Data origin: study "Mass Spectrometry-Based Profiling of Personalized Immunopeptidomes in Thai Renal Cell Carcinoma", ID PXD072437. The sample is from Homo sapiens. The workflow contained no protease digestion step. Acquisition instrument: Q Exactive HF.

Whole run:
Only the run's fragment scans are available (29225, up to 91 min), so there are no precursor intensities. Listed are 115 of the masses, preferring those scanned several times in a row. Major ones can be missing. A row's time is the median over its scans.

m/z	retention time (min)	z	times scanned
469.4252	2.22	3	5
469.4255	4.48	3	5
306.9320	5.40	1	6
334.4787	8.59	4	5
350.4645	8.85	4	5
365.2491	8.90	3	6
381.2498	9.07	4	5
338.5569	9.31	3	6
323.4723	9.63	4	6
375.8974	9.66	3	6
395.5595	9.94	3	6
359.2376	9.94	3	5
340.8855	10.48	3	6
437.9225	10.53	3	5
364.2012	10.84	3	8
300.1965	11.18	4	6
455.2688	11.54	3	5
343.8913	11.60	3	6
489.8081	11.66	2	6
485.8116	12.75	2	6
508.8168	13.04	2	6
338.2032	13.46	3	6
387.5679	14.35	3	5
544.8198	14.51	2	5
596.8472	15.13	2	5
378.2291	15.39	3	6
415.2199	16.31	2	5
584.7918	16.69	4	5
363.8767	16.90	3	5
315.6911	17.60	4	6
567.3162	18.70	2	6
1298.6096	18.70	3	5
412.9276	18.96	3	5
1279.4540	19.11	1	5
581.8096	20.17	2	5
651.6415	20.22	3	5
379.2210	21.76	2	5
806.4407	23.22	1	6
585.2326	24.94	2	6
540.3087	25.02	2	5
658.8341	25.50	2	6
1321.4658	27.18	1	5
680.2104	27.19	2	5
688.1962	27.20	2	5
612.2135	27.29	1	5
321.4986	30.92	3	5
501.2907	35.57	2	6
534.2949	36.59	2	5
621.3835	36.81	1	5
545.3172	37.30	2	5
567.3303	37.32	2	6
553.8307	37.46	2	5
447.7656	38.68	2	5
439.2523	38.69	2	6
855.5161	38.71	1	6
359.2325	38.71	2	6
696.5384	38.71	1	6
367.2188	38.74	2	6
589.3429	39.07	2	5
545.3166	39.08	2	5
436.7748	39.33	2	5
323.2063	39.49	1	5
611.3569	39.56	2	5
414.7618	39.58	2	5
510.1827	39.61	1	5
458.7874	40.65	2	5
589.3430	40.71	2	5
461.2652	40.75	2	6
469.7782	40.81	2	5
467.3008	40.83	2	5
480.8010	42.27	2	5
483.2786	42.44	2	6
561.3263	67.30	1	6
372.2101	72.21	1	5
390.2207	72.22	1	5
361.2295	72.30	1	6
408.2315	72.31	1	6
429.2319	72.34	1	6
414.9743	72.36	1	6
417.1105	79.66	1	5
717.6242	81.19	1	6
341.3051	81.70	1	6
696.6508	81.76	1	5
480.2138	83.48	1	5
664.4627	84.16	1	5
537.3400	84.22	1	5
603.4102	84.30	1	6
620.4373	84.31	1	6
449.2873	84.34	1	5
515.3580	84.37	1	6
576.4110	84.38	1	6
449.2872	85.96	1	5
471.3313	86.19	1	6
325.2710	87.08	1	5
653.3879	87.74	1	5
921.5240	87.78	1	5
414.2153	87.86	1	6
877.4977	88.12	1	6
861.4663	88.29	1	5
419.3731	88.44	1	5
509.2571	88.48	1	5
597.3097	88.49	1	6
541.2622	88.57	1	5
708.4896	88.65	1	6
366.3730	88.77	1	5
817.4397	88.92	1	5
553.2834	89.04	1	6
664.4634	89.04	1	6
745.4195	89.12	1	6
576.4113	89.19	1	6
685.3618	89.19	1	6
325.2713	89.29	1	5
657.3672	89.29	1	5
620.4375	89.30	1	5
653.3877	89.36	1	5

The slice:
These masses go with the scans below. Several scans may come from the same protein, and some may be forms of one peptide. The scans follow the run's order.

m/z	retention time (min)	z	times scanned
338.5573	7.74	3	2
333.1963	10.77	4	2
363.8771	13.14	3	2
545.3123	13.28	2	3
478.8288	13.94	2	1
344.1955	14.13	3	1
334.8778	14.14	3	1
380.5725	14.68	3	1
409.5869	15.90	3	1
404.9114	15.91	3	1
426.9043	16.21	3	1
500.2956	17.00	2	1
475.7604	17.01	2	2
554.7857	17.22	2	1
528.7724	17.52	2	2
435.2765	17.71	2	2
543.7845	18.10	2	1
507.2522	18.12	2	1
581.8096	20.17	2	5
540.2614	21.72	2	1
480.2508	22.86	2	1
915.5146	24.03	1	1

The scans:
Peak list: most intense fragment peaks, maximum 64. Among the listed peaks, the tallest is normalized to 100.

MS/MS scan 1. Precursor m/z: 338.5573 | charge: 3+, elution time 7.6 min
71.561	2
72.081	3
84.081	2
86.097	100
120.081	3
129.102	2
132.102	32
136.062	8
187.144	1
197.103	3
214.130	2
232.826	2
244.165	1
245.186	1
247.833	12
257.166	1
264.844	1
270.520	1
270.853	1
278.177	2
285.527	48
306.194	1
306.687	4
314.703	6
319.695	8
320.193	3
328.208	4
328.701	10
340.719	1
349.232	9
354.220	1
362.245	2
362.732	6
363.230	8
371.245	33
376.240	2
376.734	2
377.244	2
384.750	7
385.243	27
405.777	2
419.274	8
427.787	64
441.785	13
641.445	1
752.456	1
Marked peaks: y1 132.102, y2 245.186, b2 214.130, b5 2+ 278.177, b6 2+ 328.701, b7 2+ 385.243, b8 2+ 441.785, y6-NH3 2+ 328.208, b2-NH3 197.103, b6-H2O 2+ 319.695, b7-NH3 752.456, b7-H2O 2+ 376.240, b7-NH3 2+ 376.734, imm K-NH3 84.081, imm L/I 86.097
Best candidate: GRKGRTLLL (99%)

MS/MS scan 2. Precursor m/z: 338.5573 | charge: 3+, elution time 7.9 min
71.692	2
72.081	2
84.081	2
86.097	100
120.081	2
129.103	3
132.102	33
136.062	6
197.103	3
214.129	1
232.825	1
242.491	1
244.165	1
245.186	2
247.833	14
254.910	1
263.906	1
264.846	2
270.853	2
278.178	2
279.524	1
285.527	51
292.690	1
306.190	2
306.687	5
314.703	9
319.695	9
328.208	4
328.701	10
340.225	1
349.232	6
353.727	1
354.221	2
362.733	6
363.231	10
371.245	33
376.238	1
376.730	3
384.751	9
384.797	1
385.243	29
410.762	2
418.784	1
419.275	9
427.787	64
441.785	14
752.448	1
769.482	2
The same precursor as scan 1 and at about the same time. The peaks in common include that scan's b2, b5 2+, b6 2+, b7 2+, b8 2+, y1 and y2.
Marked peaks: y1 132.102, y2 245.186, b2 214.129, b5 2+ 278.178, b6 2+ 328.701, b7 769.482, b7 2+ 385.243, b8 2+ 441.785, y6-NH3 2+ 328.208, b2-NH3 197.103, b6-H2O 2+ 319.695, b7-NH3 752.448, b7-H2O 2+ 376.238, b7-NH3 2+ 376.730, imm K-NH3 84.081, imm L/I 86.097
Best candidate: GRKGRTLLL (98%)

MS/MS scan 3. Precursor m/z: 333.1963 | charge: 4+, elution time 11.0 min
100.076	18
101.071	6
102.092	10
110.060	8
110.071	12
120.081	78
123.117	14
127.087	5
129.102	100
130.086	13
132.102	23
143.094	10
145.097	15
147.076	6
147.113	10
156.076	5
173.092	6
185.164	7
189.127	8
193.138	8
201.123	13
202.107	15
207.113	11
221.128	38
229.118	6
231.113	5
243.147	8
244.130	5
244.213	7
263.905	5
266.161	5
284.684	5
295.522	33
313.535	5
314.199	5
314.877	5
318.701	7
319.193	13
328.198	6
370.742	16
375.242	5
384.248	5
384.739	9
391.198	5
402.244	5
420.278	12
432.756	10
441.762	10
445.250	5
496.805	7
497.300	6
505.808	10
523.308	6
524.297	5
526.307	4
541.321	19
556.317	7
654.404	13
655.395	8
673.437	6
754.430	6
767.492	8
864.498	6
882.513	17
Marked peaks: y1 147.113, y4 541.321, y5 654.404, y6 767.492, y6 2+ 384.248, y7 882.513, y7 2+ 441.762, y8 2+ 505.808, b2 173.092, y1-H2O 129.102, y1-NH3 130.086, y2-H2O 266.161, y4-H2O 523.308, y4-NH3 524.297, y5-H2O 2+ 318.701, y5-NH3 2+ 319.193, y6-H2O 2+ 375.242, y7-H2O 864.498, y7-H2O 2+ 432.756, y8-H2O 2+ 496.805, y8-NH3 2+ 497.300, a2 145.097, internal-FKD 391.198, imm H 110.071, imm F 120.081
Best candidate: ATFKDLLTRHK (99%)

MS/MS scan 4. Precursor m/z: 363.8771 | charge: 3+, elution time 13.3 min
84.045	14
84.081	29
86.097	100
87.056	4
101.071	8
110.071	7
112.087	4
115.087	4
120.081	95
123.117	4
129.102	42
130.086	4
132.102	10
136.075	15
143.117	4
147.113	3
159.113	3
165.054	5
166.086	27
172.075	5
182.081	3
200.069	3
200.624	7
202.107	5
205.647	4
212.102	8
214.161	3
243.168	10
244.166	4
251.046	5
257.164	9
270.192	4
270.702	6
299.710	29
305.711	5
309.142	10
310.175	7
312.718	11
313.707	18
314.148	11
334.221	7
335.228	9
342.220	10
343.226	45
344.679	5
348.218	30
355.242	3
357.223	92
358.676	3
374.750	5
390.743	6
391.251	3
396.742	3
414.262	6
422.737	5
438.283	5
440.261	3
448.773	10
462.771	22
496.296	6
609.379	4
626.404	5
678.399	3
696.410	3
Marked peaks: y1 166.086, b3 2+ 200.624, b4 2+ 257.164, b5 626.404, b5 2+ 313.707, b6 2+ 357.223, b8 2+ 462.771, b4-NH3 496.296, b5-NH3 609.379, b6-NH3 696.410, b6-H2O 2+ 348.218, b7-H2O 2+ 396.742, internal-PN 212.102, imm L/I 86.097, imm N 87.056, imm R-NH3 112.087, imm F 120.081
Best candidate: RRSIISPNF (99%)

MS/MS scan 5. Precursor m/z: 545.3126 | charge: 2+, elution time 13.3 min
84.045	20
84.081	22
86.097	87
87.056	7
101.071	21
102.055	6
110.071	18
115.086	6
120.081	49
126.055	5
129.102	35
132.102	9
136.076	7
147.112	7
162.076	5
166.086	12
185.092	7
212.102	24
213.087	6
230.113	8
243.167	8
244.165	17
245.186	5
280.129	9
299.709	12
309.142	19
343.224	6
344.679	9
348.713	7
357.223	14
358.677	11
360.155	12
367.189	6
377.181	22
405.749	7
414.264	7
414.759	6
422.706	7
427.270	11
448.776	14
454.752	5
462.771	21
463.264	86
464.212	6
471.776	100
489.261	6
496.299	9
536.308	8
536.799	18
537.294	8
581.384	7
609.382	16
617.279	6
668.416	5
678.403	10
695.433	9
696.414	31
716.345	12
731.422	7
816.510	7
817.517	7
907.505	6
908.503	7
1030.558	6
Same neutral mass as scan 4, in a different charge state and at about the same time. The peaks in common include that scan's b6 2+, b8 2+ and y1.
Marked peaks: y1 166.086, y2 280.129, y3 377.181, y4 464.212, b6 2+ 357.223, b7 2+ 405.749, b8 2+ 462.771, y3-NH3 360.155, b4-NH3 496.299, b5-NH3 609.382, b6-H2O 695.433, b6-NH3 696.414, b6-NH3 2+ 348.713, b8-NH3 907.505, p-H2O 2+ 536.308, p-NH3 2+ 536.799, imm L/I 86.097, imm N 87.056, imm F 120.081, b8-NH3 13C 908.503
Best candidate: RRSIISPNF (99%)

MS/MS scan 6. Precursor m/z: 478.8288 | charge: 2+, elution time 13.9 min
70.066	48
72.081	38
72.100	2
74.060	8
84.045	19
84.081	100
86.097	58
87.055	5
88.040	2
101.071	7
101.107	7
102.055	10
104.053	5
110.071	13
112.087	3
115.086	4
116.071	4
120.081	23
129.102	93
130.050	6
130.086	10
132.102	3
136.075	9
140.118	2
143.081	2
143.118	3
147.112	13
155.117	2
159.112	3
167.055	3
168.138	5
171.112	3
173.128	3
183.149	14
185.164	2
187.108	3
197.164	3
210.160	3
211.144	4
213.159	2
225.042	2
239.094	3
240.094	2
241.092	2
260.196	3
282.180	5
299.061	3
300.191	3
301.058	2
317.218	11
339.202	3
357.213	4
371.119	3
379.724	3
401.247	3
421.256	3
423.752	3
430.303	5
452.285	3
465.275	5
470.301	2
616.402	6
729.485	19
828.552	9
Marked peaks: y1 147.112, y2 260.196, y3 317.218, y4 430.303, y6 616.402, y7 729.485, y8 828.552, y1-H2O 129.102, y1-NH3 130.086, y3-NH3 300.191, b2-H2O 210.160, b2-NH3 211.144, a1 101.107, internal-SVIG 357.213, imm V 72.081, imm K-NH3 84.081, imm L/I 86.097
Best candidate: KVLSVIGLK (99%)

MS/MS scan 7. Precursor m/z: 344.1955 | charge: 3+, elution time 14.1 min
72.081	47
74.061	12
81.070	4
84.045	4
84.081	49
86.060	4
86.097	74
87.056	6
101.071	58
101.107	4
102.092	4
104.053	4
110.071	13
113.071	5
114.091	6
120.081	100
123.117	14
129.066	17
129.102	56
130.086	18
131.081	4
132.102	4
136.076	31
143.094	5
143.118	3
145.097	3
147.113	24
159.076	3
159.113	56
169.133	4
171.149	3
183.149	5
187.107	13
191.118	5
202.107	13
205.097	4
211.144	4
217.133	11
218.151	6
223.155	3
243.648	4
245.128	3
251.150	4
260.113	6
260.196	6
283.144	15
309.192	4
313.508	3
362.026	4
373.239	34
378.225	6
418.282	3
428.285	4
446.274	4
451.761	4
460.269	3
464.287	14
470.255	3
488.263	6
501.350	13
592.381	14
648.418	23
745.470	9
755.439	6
Marked peaks: y1 147.113, y1 2+ 74.061, y2 260.196, y4 464.287, y5 592.381, y6 755.439, y6 2+ 378.225, y7 2+ 451.761, b2 129.066, y1-H2O 129.102, y1-NH3 130.086, y4-H2O 446.274, a2 101.071, internal-GF 205.097, imm K-NH3 84.081, imm L/I 86.097, imm K 101.107, imm F 120.081, imm Y 136.076
Best candidate: GAFYKGFIK (99%)

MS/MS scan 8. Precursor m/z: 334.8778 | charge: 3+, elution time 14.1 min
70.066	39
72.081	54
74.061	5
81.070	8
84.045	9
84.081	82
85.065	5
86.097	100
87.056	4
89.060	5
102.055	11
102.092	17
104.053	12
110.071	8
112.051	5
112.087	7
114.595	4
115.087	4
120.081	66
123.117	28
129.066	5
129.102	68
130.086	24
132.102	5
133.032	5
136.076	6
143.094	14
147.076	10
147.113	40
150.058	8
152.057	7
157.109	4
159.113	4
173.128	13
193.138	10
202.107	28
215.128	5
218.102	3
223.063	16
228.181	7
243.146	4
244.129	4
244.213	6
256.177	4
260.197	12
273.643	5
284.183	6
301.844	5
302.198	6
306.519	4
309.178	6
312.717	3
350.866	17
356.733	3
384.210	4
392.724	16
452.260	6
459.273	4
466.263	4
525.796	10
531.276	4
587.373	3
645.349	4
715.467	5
Marked peaks: y1 147.113, y1 2+ 74.061, y2 260.197, y5 587.373, y6 715.467, b5 531.276, y1-H2O 129.102, y1-NH3 130.086, a2 147.076, imm V 72.081, imm K-NH3 84.081, imm L/I 86.097
Best candidate: SSIKDLVLK (99%)

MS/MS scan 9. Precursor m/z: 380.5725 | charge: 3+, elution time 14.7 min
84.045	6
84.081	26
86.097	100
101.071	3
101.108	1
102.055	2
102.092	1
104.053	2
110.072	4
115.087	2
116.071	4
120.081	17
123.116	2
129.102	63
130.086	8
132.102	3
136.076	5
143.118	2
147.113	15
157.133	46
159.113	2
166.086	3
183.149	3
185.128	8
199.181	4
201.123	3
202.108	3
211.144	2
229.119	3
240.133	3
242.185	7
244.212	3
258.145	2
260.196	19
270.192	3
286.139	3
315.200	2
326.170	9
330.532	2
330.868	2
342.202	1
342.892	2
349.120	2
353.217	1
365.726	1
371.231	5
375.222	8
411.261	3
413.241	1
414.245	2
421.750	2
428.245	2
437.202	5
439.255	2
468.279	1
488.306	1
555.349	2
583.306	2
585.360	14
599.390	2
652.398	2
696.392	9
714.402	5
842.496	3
Marked peaks: y1 147.113, y2 260.196, y3 375.222, y4 488.306, y5 585.360, y6 714.402, y7 842.496, y7 2+ 421.750, b2 185.128, b5 555.349, b6 652.398, y1-H2O 129.102, y1-NH3 130.086, y2-H2O 242.185, y6-H2O 696.392, y7-NH3 2+ 413.241, a2 157.133, internal-PI-CO 183.149, internal-ID-CO 201.123, internal-PI 211.144, internal-ID 229.119, internal-KE-H2O 240.133, internal-KE 258.145, internal-PID 326.170, internal-IDL 342.202, internal-IKE-H2O 353.217, internal-IKE 371.231, internal-PIDL 439.255, internal-IKEP 468.279, imm E-H2O 84.045, imm K-NH3 84.081, imm L/I 86.097, imm K 101.108, imm E 102.055
Best candidate: AIIKEPIDLK (99%)

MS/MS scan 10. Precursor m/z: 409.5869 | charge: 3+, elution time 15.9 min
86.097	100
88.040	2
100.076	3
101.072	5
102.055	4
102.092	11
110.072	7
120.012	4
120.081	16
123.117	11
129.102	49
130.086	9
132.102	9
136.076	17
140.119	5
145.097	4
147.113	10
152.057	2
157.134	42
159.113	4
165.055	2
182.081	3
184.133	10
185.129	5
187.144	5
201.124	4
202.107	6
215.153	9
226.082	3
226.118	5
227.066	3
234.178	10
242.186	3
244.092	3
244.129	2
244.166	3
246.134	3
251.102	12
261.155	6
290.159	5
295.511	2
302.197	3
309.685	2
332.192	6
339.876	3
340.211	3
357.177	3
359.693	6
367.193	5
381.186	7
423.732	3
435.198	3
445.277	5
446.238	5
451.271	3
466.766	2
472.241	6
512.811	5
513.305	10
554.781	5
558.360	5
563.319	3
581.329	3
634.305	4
Marked peaks: y1 147.113, y2 261.155, y3 332.192, y4 445.277, y5 558.360, b2 185.129, y1-H2O 129.102, y1-NH3 130.086, y2-NH3 244.129, y9-H2O 2+ 512.811, y9-NH3 2+ 513.305, a2 157.134, internal-IQD 357.177, imm L/I 86.097, imm D 88.040, imm Q 101.072
Best candidate: AIQDLKLLANK (99%)

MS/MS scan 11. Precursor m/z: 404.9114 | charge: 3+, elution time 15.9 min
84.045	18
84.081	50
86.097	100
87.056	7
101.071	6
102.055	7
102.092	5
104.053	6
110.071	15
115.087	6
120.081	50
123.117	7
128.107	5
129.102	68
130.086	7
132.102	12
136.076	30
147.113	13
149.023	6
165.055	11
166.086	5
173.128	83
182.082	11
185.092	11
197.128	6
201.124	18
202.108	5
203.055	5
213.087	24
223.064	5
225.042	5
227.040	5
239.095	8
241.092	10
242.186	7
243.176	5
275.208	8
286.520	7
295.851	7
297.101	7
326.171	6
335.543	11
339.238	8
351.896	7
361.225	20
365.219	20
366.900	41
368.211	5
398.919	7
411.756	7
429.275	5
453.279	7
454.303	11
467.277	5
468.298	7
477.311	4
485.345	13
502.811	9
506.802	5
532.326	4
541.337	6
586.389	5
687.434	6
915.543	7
Marked peaks: y1 147.113, y2 275.208, y4 485.345, y4 2+ 243.176, y5 586.389, y6 687.434, y8 915.543, y9 2+ 506.802, b2 201.124, y1-H2O 129.102, y1-NH3 130.086, a2 173.128, internal-LPD 326.171, internal-PLK 339.238, imm K-NH3 84.081, imm L/I 86.097
Best candidate: SLPDLTTPLKK (99%)

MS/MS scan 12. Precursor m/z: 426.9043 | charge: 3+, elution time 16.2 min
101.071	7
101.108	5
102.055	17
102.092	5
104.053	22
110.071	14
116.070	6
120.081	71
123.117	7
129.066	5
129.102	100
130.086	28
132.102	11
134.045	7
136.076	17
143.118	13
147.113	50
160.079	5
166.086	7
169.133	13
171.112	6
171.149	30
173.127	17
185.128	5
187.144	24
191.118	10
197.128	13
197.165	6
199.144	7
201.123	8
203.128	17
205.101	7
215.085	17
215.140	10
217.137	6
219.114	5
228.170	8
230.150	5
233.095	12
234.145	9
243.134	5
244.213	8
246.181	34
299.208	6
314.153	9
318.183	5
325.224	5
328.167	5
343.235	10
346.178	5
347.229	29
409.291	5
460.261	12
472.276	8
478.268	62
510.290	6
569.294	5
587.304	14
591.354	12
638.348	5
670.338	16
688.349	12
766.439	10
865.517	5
Marked peaks: y1 147.113, y2 246.181, y3 347.229, y4 478.268, y5 591.354, b2 230.150, b3 343.235, b4 472.276, b5 587.304, b6 688.349, y1-H2O 129.102, y1-NH3 130.086, y2-H2O 228.170, y4-H2O 460.261, b3-H2O 325.224, b5-H2O 569.294, b6-H2O 670.338, a1 101.108, internal-TLM-H2O 328.167, internal-TLM 346.178, imm E 102.055, imm M 104.053
Best candidate: KTIEDTLMTVK (99%)

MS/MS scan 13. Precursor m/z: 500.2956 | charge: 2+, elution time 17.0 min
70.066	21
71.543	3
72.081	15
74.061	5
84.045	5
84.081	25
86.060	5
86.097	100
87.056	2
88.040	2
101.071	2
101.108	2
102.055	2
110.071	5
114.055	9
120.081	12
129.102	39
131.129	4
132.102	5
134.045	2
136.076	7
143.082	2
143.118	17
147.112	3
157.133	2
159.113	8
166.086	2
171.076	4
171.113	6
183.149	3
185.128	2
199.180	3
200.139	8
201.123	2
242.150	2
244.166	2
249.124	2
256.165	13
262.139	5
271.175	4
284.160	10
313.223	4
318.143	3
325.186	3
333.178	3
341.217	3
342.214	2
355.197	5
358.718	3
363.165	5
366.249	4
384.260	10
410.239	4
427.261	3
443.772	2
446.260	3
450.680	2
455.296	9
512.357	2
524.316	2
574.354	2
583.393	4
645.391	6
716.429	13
Marked peaks: y1 134.045, y2 262.139, y3 333.178, y4 446.260, y5 574.354, y6 645.391, y7 716.429, y7 2+ 358.718, y9 2+ 443.772, b1 114.055, b2 171.076, b3 284.160, b4 355.197, a1 86.060, a2 143.082, a3 256.165, internal-GI-CO 143.118, internal-IA-CO 157.133, internal-GI 171.113, internal-IA 185.128, internal-AK 200.139, internal-GIA 242.150, internal-AAK 271.175, internal-AKL 313.223, internal-IAAK 384.260, imm K-NH3 84.081, imm L/I 86.097, imm D 88.040, imm K 101.108
Best candidate: [Acetyl]-AGIAAKLAKD (99%)

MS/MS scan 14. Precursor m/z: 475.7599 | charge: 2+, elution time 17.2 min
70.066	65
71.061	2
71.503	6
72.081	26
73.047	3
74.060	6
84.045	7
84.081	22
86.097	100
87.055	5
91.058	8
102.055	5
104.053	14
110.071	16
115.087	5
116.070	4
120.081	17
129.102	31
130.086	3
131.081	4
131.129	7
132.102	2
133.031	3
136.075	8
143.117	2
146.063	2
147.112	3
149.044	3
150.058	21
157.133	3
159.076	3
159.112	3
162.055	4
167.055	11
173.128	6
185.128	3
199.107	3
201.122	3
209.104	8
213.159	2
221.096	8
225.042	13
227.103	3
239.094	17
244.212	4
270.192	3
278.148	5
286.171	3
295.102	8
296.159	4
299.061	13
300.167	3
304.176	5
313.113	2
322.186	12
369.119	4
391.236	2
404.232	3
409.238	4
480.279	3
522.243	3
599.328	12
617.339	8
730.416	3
Marked peaks: y1 150.058, y2 221.096, b2 209.104, b3 322.186, b6 617.339, b7 730.416, b3-H2O 304.176, b4-H2O 2+ 201.122, b6-H2O 599.328, b6-H2O 2+ 300.167, internal-AI-CO 157.133, internal-AI 185.128, internal-PT 199.107, internal-PPT-H2O 278.148, internal-PPT 296.159, internal-PPTLA 480.279, imm P 70.066, imm T 74.060, imm L/I 86.097, imm M 104.053, imm H 110.071
Best candidate: HAIPPTLAM (80%); other (20%)

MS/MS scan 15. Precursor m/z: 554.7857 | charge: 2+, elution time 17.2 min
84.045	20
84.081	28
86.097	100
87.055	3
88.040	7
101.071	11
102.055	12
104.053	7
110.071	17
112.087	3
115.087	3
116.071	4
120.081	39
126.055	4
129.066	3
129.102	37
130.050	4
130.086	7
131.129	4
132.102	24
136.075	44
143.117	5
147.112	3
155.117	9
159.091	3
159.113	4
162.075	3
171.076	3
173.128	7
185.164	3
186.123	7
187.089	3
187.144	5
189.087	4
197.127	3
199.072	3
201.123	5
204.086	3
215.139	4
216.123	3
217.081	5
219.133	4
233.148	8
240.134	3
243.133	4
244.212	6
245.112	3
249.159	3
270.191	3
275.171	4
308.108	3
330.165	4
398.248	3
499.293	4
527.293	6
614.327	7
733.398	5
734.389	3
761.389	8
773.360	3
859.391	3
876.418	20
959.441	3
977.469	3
Marked peaks: y1 132.102, y2 233.148, b2 270.191, b3 398.248, b4 527.293, b5 614.327, b6 761.389, b7 876.418, b8 977.469, y2-H2O 215.139, y3-H2O 330.165, b7-NH3 859.391, b8-H2O 959.441, a4 499.293, a6 733.398, internal-ES-CO 189.087, internal-ES-H2O 199.072, internal-ES 217.081, imm E-H2O 84.045, imm L/I 86.097, imm D 88.040, imm Q 101.071, imm E 102.055, imm R-NH3 112.087, imm F 120.081
Best candidate: RLQESFDTI (95%)

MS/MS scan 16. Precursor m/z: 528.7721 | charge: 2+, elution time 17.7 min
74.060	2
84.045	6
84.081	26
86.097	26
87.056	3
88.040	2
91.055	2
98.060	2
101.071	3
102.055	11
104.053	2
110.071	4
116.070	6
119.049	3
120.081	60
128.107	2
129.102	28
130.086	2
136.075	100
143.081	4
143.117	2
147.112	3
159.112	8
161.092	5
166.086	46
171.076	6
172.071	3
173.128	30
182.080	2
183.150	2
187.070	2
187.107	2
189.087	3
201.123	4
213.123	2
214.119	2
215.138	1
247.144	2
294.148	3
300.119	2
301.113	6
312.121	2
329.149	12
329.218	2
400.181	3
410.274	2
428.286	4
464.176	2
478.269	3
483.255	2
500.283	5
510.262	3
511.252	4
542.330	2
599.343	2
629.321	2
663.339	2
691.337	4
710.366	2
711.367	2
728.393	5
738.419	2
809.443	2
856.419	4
Marked peaks: y1 166.086, y2 329.149, y7 856.419, b2 201.123, b3 329.218, b4 428.286, b5 542.330, b7 728.393, b4-H2O 410.274, b7-NH3 711.367, a2 173.128, internal-NG 172.071, internal-GE 187.070, internal-VN 214.119, internal-NGE 301.113, internal-VNGE 400.181, internal-NGEY 464.176, imm E-H2O 84.045, imm K-NH3 84.081, imm L/I 86.097, imm N 87.056, imm E 102.055, imm F 120.081, imm Y 136.075
Best candidate: SIKVNGEYF (99%)

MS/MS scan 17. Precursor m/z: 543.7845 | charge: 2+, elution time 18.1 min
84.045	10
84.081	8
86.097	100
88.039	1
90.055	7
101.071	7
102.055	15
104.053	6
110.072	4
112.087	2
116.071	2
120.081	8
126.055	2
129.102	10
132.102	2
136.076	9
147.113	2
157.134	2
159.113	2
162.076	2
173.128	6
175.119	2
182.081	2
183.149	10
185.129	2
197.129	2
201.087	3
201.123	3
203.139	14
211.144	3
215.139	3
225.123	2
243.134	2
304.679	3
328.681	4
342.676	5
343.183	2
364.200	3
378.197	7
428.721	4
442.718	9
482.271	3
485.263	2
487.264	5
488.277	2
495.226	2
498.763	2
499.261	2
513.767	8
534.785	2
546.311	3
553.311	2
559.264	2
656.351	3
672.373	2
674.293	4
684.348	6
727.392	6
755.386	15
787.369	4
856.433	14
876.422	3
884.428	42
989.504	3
Marked peaks: y1 90.055, y2 203.139, y8 876.422, y9 989.504, b2 211.144, b4 482.271, b5 553.311, b6 684.348, b6 2+ 342.676, b7 755.386, b7 2+ 378.197, b8 884.428, b8 2+ 442.718, b9 2+ 499.261, y2-H2O 185.129, a2 183.149, a6 656.351, a7 727.392, a8 856.433, internal-AE 201.087, internal-EL-CO 215.139, internal-EL-H2O 225.123, internal-EL 243.134, imm E-H2O 84.045, imm L/I 86.097, imm D 88.039, imm E 102.055, imm M 104.053, imm R-NH3 112.087
Best candidate: PLDRAMAELA (99%)

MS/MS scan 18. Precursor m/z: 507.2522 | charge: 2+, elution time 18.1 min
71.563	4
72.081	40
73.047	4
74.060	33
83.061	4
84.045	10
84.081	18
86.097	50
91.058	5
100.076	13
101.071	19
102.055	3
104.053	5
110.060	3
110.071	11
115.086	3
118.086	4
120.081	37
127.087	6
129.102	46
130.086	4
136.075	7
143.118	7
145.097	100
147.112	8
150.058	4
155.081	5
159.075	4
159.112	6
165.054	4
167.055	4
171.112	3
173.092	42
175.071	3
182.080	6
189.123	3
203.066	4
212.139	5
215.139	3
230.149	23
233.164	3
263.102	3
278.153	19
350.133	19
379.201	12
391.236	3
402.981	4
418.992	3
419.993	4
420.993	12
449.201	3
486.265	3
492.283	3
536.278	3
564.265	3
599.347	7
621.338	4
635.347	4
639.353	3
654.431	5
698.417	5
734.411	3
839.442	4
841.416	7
Marked peaks: y1 150.058, y2 278.153, y3 379.201, y4 492.283, y5 639.353, y7 841.416, b2 173.092, y5-H2O 621.338, b2-H2O 155.081, a1 74.060, a2 145.097, internal-AS 159.075, internal-SD-CO 175.071, internal-SD 203.066, internal-TK-H2O 212.139, internal-IT 215.139, internal-TK 230.149, internal-DF 263.102, internal-SDF 350.133, imm K-NH3 84.081, imm L/I 86.097, imm M 104.053, imm F 120.081
Best candidate: TASDFITKM (99%)

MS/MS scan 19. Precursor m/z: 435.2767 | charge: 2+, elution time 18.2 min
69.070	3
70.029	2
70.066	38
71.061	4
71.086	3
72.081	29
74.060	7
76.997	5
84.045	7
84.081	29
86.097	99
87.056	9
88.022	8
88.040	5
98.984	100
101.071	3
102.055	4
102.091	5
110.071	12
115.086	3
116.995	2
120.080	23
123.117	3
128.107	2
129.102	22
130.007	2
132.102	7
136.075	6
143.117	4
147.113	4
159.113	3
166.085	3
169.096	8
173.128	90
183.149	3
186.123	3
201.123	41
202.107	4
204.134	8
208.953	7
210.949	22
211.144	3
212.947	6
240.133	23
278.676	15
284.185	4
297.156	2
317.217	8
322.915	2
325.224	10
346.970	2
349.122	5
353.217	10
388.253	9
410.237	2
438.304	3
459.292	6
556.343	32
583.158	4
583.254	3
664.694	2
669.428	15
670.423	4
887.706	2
Marked peaks: y1 147.113, y2 204.134, y3 317.217, y4 388.253, y5 459.292, y6 556.343, y6 2+ 278.676, y7 669.428, b2 201.123, y1-H2O 129.102, y2-H2O 186.123, a2 173.128, internal-PA 169.096, internal-LP-CO 183.149, internal-LP 211.144, internal-PAA 240.133, internal-LPAA 353.217, internal-PAALG 410.237, imm P 70.066, imm K-NH3 84.081, imm L/I 86.097
Best candidate: SILPAALGK (99%)

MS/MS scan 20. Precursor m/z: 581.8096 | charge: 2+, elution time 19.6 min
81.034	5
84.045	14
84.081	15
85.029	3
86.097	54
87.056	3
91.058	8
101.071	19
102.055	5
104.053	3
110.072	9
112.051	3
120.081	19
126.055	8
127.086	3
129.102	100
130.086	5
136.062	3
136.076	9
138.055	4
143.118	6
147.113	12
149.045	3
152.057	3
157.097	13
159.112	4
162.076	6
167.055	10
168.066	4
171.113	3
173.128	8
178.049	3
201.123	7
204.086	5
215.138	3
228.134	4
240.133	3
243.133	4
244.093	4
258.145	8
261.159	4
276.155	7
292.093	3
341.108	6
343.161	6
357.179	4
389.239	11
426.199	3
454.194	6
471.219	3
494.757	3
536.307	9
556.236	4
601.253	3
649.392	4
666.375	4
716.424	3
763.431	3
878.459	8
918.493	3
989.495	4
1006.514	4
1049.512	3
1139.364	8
Marked peaks: y1 147.113, y2 276.155, y3 389.239, y4 536.307, y5 649.392, y6 763.431, y7 878.459, y8 1006.514, b2 157.097, y1-NH3 130.086, y2-H2O 258.145, y8-NH3 989.495, y8-H2O 2+ 494.757, a2 129.102, internal-LE-CO 215.138, internal-VQ 228.134, internal-LE 243.133, internal-QD 244.093, internal-LF 261.159, internal-VQD 343.161, internal-QDNL 471.219, imm E-H2O 84.045, imm K-NH3 84.081, imm L/I 86.097, imm N 87.056, imm Q 101.071, imm E 102.055, imm F 120.081
Best candidate: GVQDNLFLEK (99%)

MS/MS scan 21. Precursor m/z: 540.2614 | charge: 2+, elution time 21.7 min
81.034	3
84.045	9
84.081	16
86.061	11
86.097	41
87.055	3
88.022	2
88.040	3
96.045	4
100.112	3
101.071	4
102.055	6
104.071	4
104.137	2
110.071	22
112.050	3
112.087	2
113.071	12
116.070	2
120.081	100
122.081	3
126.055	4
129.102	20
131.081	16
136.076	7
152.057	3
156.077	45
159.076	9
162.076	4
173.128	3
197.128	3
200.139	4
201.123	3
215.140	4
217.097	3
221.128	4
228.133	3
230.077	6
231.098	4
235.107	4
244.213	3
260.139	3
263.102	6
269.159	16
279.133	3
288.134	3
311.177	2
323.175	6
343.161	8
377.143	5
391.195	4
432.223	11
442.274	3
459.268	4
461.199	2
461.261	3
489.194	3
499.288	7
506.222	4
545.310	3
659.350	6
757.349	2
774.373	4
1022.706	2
Marked peaks: y1 156.077, y2 269.159, y3 432.223, y4 545.310, y5 659.350, y6 774.373, b2 159.076, y6-NH3 757.349, b3-H2O 288.134, a2 131.081, internal-NI-CO 200.139, internal-NI 228.133, internal-DN 230.077, internal-FD-CO 235.107, internal-FD 263.102, internal-DNI 343.161, internal-FDN 377.143, internal-NIY 391.195, internal-DNIY 506.222, imm L/I 86.097, imm N 87.055, imm D 88.040, imm H 110.071, imm F 120.081, imm Y 136.076
Best candidate: GTFDNIYLH (99%)

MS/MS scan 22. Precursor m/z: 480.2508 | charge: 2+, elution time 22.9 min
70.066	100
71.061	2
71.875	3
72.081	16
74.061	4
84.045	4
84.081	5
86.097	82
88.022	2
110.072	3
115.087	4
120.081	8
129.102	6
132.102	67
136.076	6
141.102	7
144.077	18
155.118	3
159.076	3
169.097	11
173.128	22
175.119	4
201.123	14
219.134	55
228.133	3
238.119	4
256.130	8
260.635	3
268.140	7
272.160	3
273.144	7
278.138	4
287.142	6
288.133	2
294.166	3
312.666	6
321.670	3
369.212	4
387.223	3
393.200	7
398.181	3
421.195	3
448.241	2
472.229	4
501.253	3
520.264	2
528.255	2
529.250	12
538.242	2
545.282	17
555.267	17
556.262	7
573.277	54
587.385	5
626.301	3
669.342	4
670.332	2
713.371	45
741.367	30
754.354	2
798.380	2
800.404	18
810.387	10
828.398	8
Marked peaks: y1 132.102, y2 219.134, y4 387.223, b2 268.140, b4 472.229, b5 573.277, b5 2+ 287.142, b6 670.332, b7 741.367, b8 828.398, y2-H2O 201.123, y3-H2O 272.160, y4-H2O 369.212, b3-NH3 398.181, b5-H2O 555.267, b5-H2O 2+ 278.138, b8-H2O 810.387, a1 84.045, a5 545.282, a7 713.371, a8 800.404, internal-PA-CO 141.102, internal-GT 159.076, internal-PA 169.097, internal-GTP-H2O 238.119, internal-GTP 256.130, imm P 70.066, imm T 74.061, imm L/I 86.097, imm F 120.081
Best candidate: [Gln->pyro-Glu]-QRFGTPASL (99%)

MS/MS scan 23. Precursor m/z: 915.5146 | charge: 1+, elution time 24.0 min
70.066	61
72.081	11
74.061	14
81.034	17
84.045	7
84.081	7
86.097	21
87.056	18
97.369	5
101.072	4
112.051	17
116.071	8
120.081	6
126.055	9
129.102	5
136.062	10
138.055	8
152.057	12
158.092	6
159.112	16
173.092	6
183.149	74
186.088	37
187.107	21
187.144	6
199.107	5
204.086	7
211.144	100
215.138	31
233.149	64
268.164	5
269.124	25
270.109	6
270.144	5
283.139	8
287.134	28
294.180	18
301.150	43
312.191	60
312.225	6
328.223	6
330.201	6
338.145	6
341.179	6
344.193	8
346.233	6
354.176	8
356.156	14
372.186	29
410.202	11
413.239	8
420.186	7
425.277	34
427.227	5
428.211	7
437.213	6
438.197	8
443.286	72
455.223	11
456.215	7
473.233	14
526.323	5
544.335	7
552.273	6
Marked peaks: y2 233.149, y3 346.233, y4 443.286, y5 544.335, b2 187.107, b3 301.150, b4 372.186, b5 473.233, y2-H2O 215.138, y3-H2O 328.223, y4-H2O 425.277, y5-H2O 526.323, b4-H2O 354.176, b5-H2O 455.223, b6-H2O 552.273, a2 159.112, a4 344.193, internal-NAT-H2O 269.124, internal-ATP 270.144, internal-NAT 287.134, internal-TPL-H2O 294.180, internal-TPL 312.191, internal-TPLT 413.239, imm P 70.066, imm V 72.081, imm T 74.061, imm L/I 86.097, imm N 87.056
Best candidate: SVNATPLTI (90%); AGATATPITI (5%)

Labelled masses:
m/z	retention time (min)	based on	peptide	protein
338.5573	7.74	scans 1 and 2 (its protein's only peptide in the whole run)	GRKGRTLLL	WDFY1 (rests on one peptide)
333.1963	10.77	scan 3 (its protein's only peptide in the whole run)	ATFKDLLTRHK	CAB39L (or a close relative) (rests on one peptide)
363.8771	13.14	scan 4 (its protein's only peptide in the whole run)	RRSIISPNF	DUSP1 (or a close relative) (rests on one peptide)
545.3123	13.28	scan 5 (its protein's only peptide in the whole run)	RRSIISPNF	DUSP1 (or a close relative) (rests on one peptide)
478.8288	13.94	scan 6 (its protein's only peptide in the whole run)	KVLSVIGLK	ALG8 (rests on one peptide)
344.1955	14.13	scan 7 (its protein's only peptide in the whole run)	GAFYKGFIK	FXR1 (rests on one peptide)
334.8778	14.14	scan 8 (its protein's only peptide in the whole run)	SSIKDLVLK	UFL1 (rests on one peptide)
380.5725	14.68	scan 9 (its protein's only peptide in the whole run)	AIIKEPIDLK	PBRM1 (rests on one peptide)
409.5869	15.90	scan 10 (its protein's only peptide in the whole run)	AIQDLKLLANK	INTS7 (rests on one peptide)
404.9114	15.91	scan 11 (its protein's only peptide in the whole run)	SLPDLTTPLKK	KMT2E (rests on one peptide)
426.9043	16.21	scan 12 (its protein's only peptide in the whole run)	KTIEDTLMTVK	ARFIP1 (rests on one peptide)
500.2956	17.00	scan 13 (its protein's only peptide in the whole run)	[Acetyl]-AGIAAKLAKD	CAPN2 (rests on one peptide)
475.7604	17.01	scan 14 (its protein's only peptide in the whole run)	HAIPPTLAM (uncertain)	CNOT1, if the peptide is right (rests on one peptide)
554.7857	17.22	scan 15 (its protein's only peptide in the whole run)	RLQESFDTI	C1orf216 (rests on one peptide)
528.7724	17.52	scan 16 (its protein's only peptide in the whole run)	SIKVNGEYF	OSMR (rests on one peptide)
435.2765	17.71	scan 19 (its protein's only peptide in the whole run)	SILPAALGK	PRXL2B (rests on one peptide)
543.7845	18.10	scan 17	PLDRAMAELA	GSN
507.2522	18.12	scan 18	TASDFITKM	GSN
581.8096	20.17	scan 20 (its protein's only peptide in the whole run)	GVQDNLFLEK	NFKB1 (rests on one peptide)
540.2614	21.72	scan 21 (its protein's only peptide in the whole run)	GTFDNIYLH	NAA50 (rests on one peptide)
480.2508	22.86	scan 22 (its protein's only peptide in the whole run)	[Gln->pyro-Glu]-QRFGTPASL	FYB1 (rests on one peptide)
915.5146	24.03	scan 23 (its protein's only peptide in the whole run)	SVNATPLTI	ZMIZ2 (or a close relative) (rests on one peptide)

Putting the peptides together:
- Scans 17 and 18: 2 peptides of Gelsolin (GSN, P06396). These scans cover residues 361-369 and 772-781 of its 782 residues.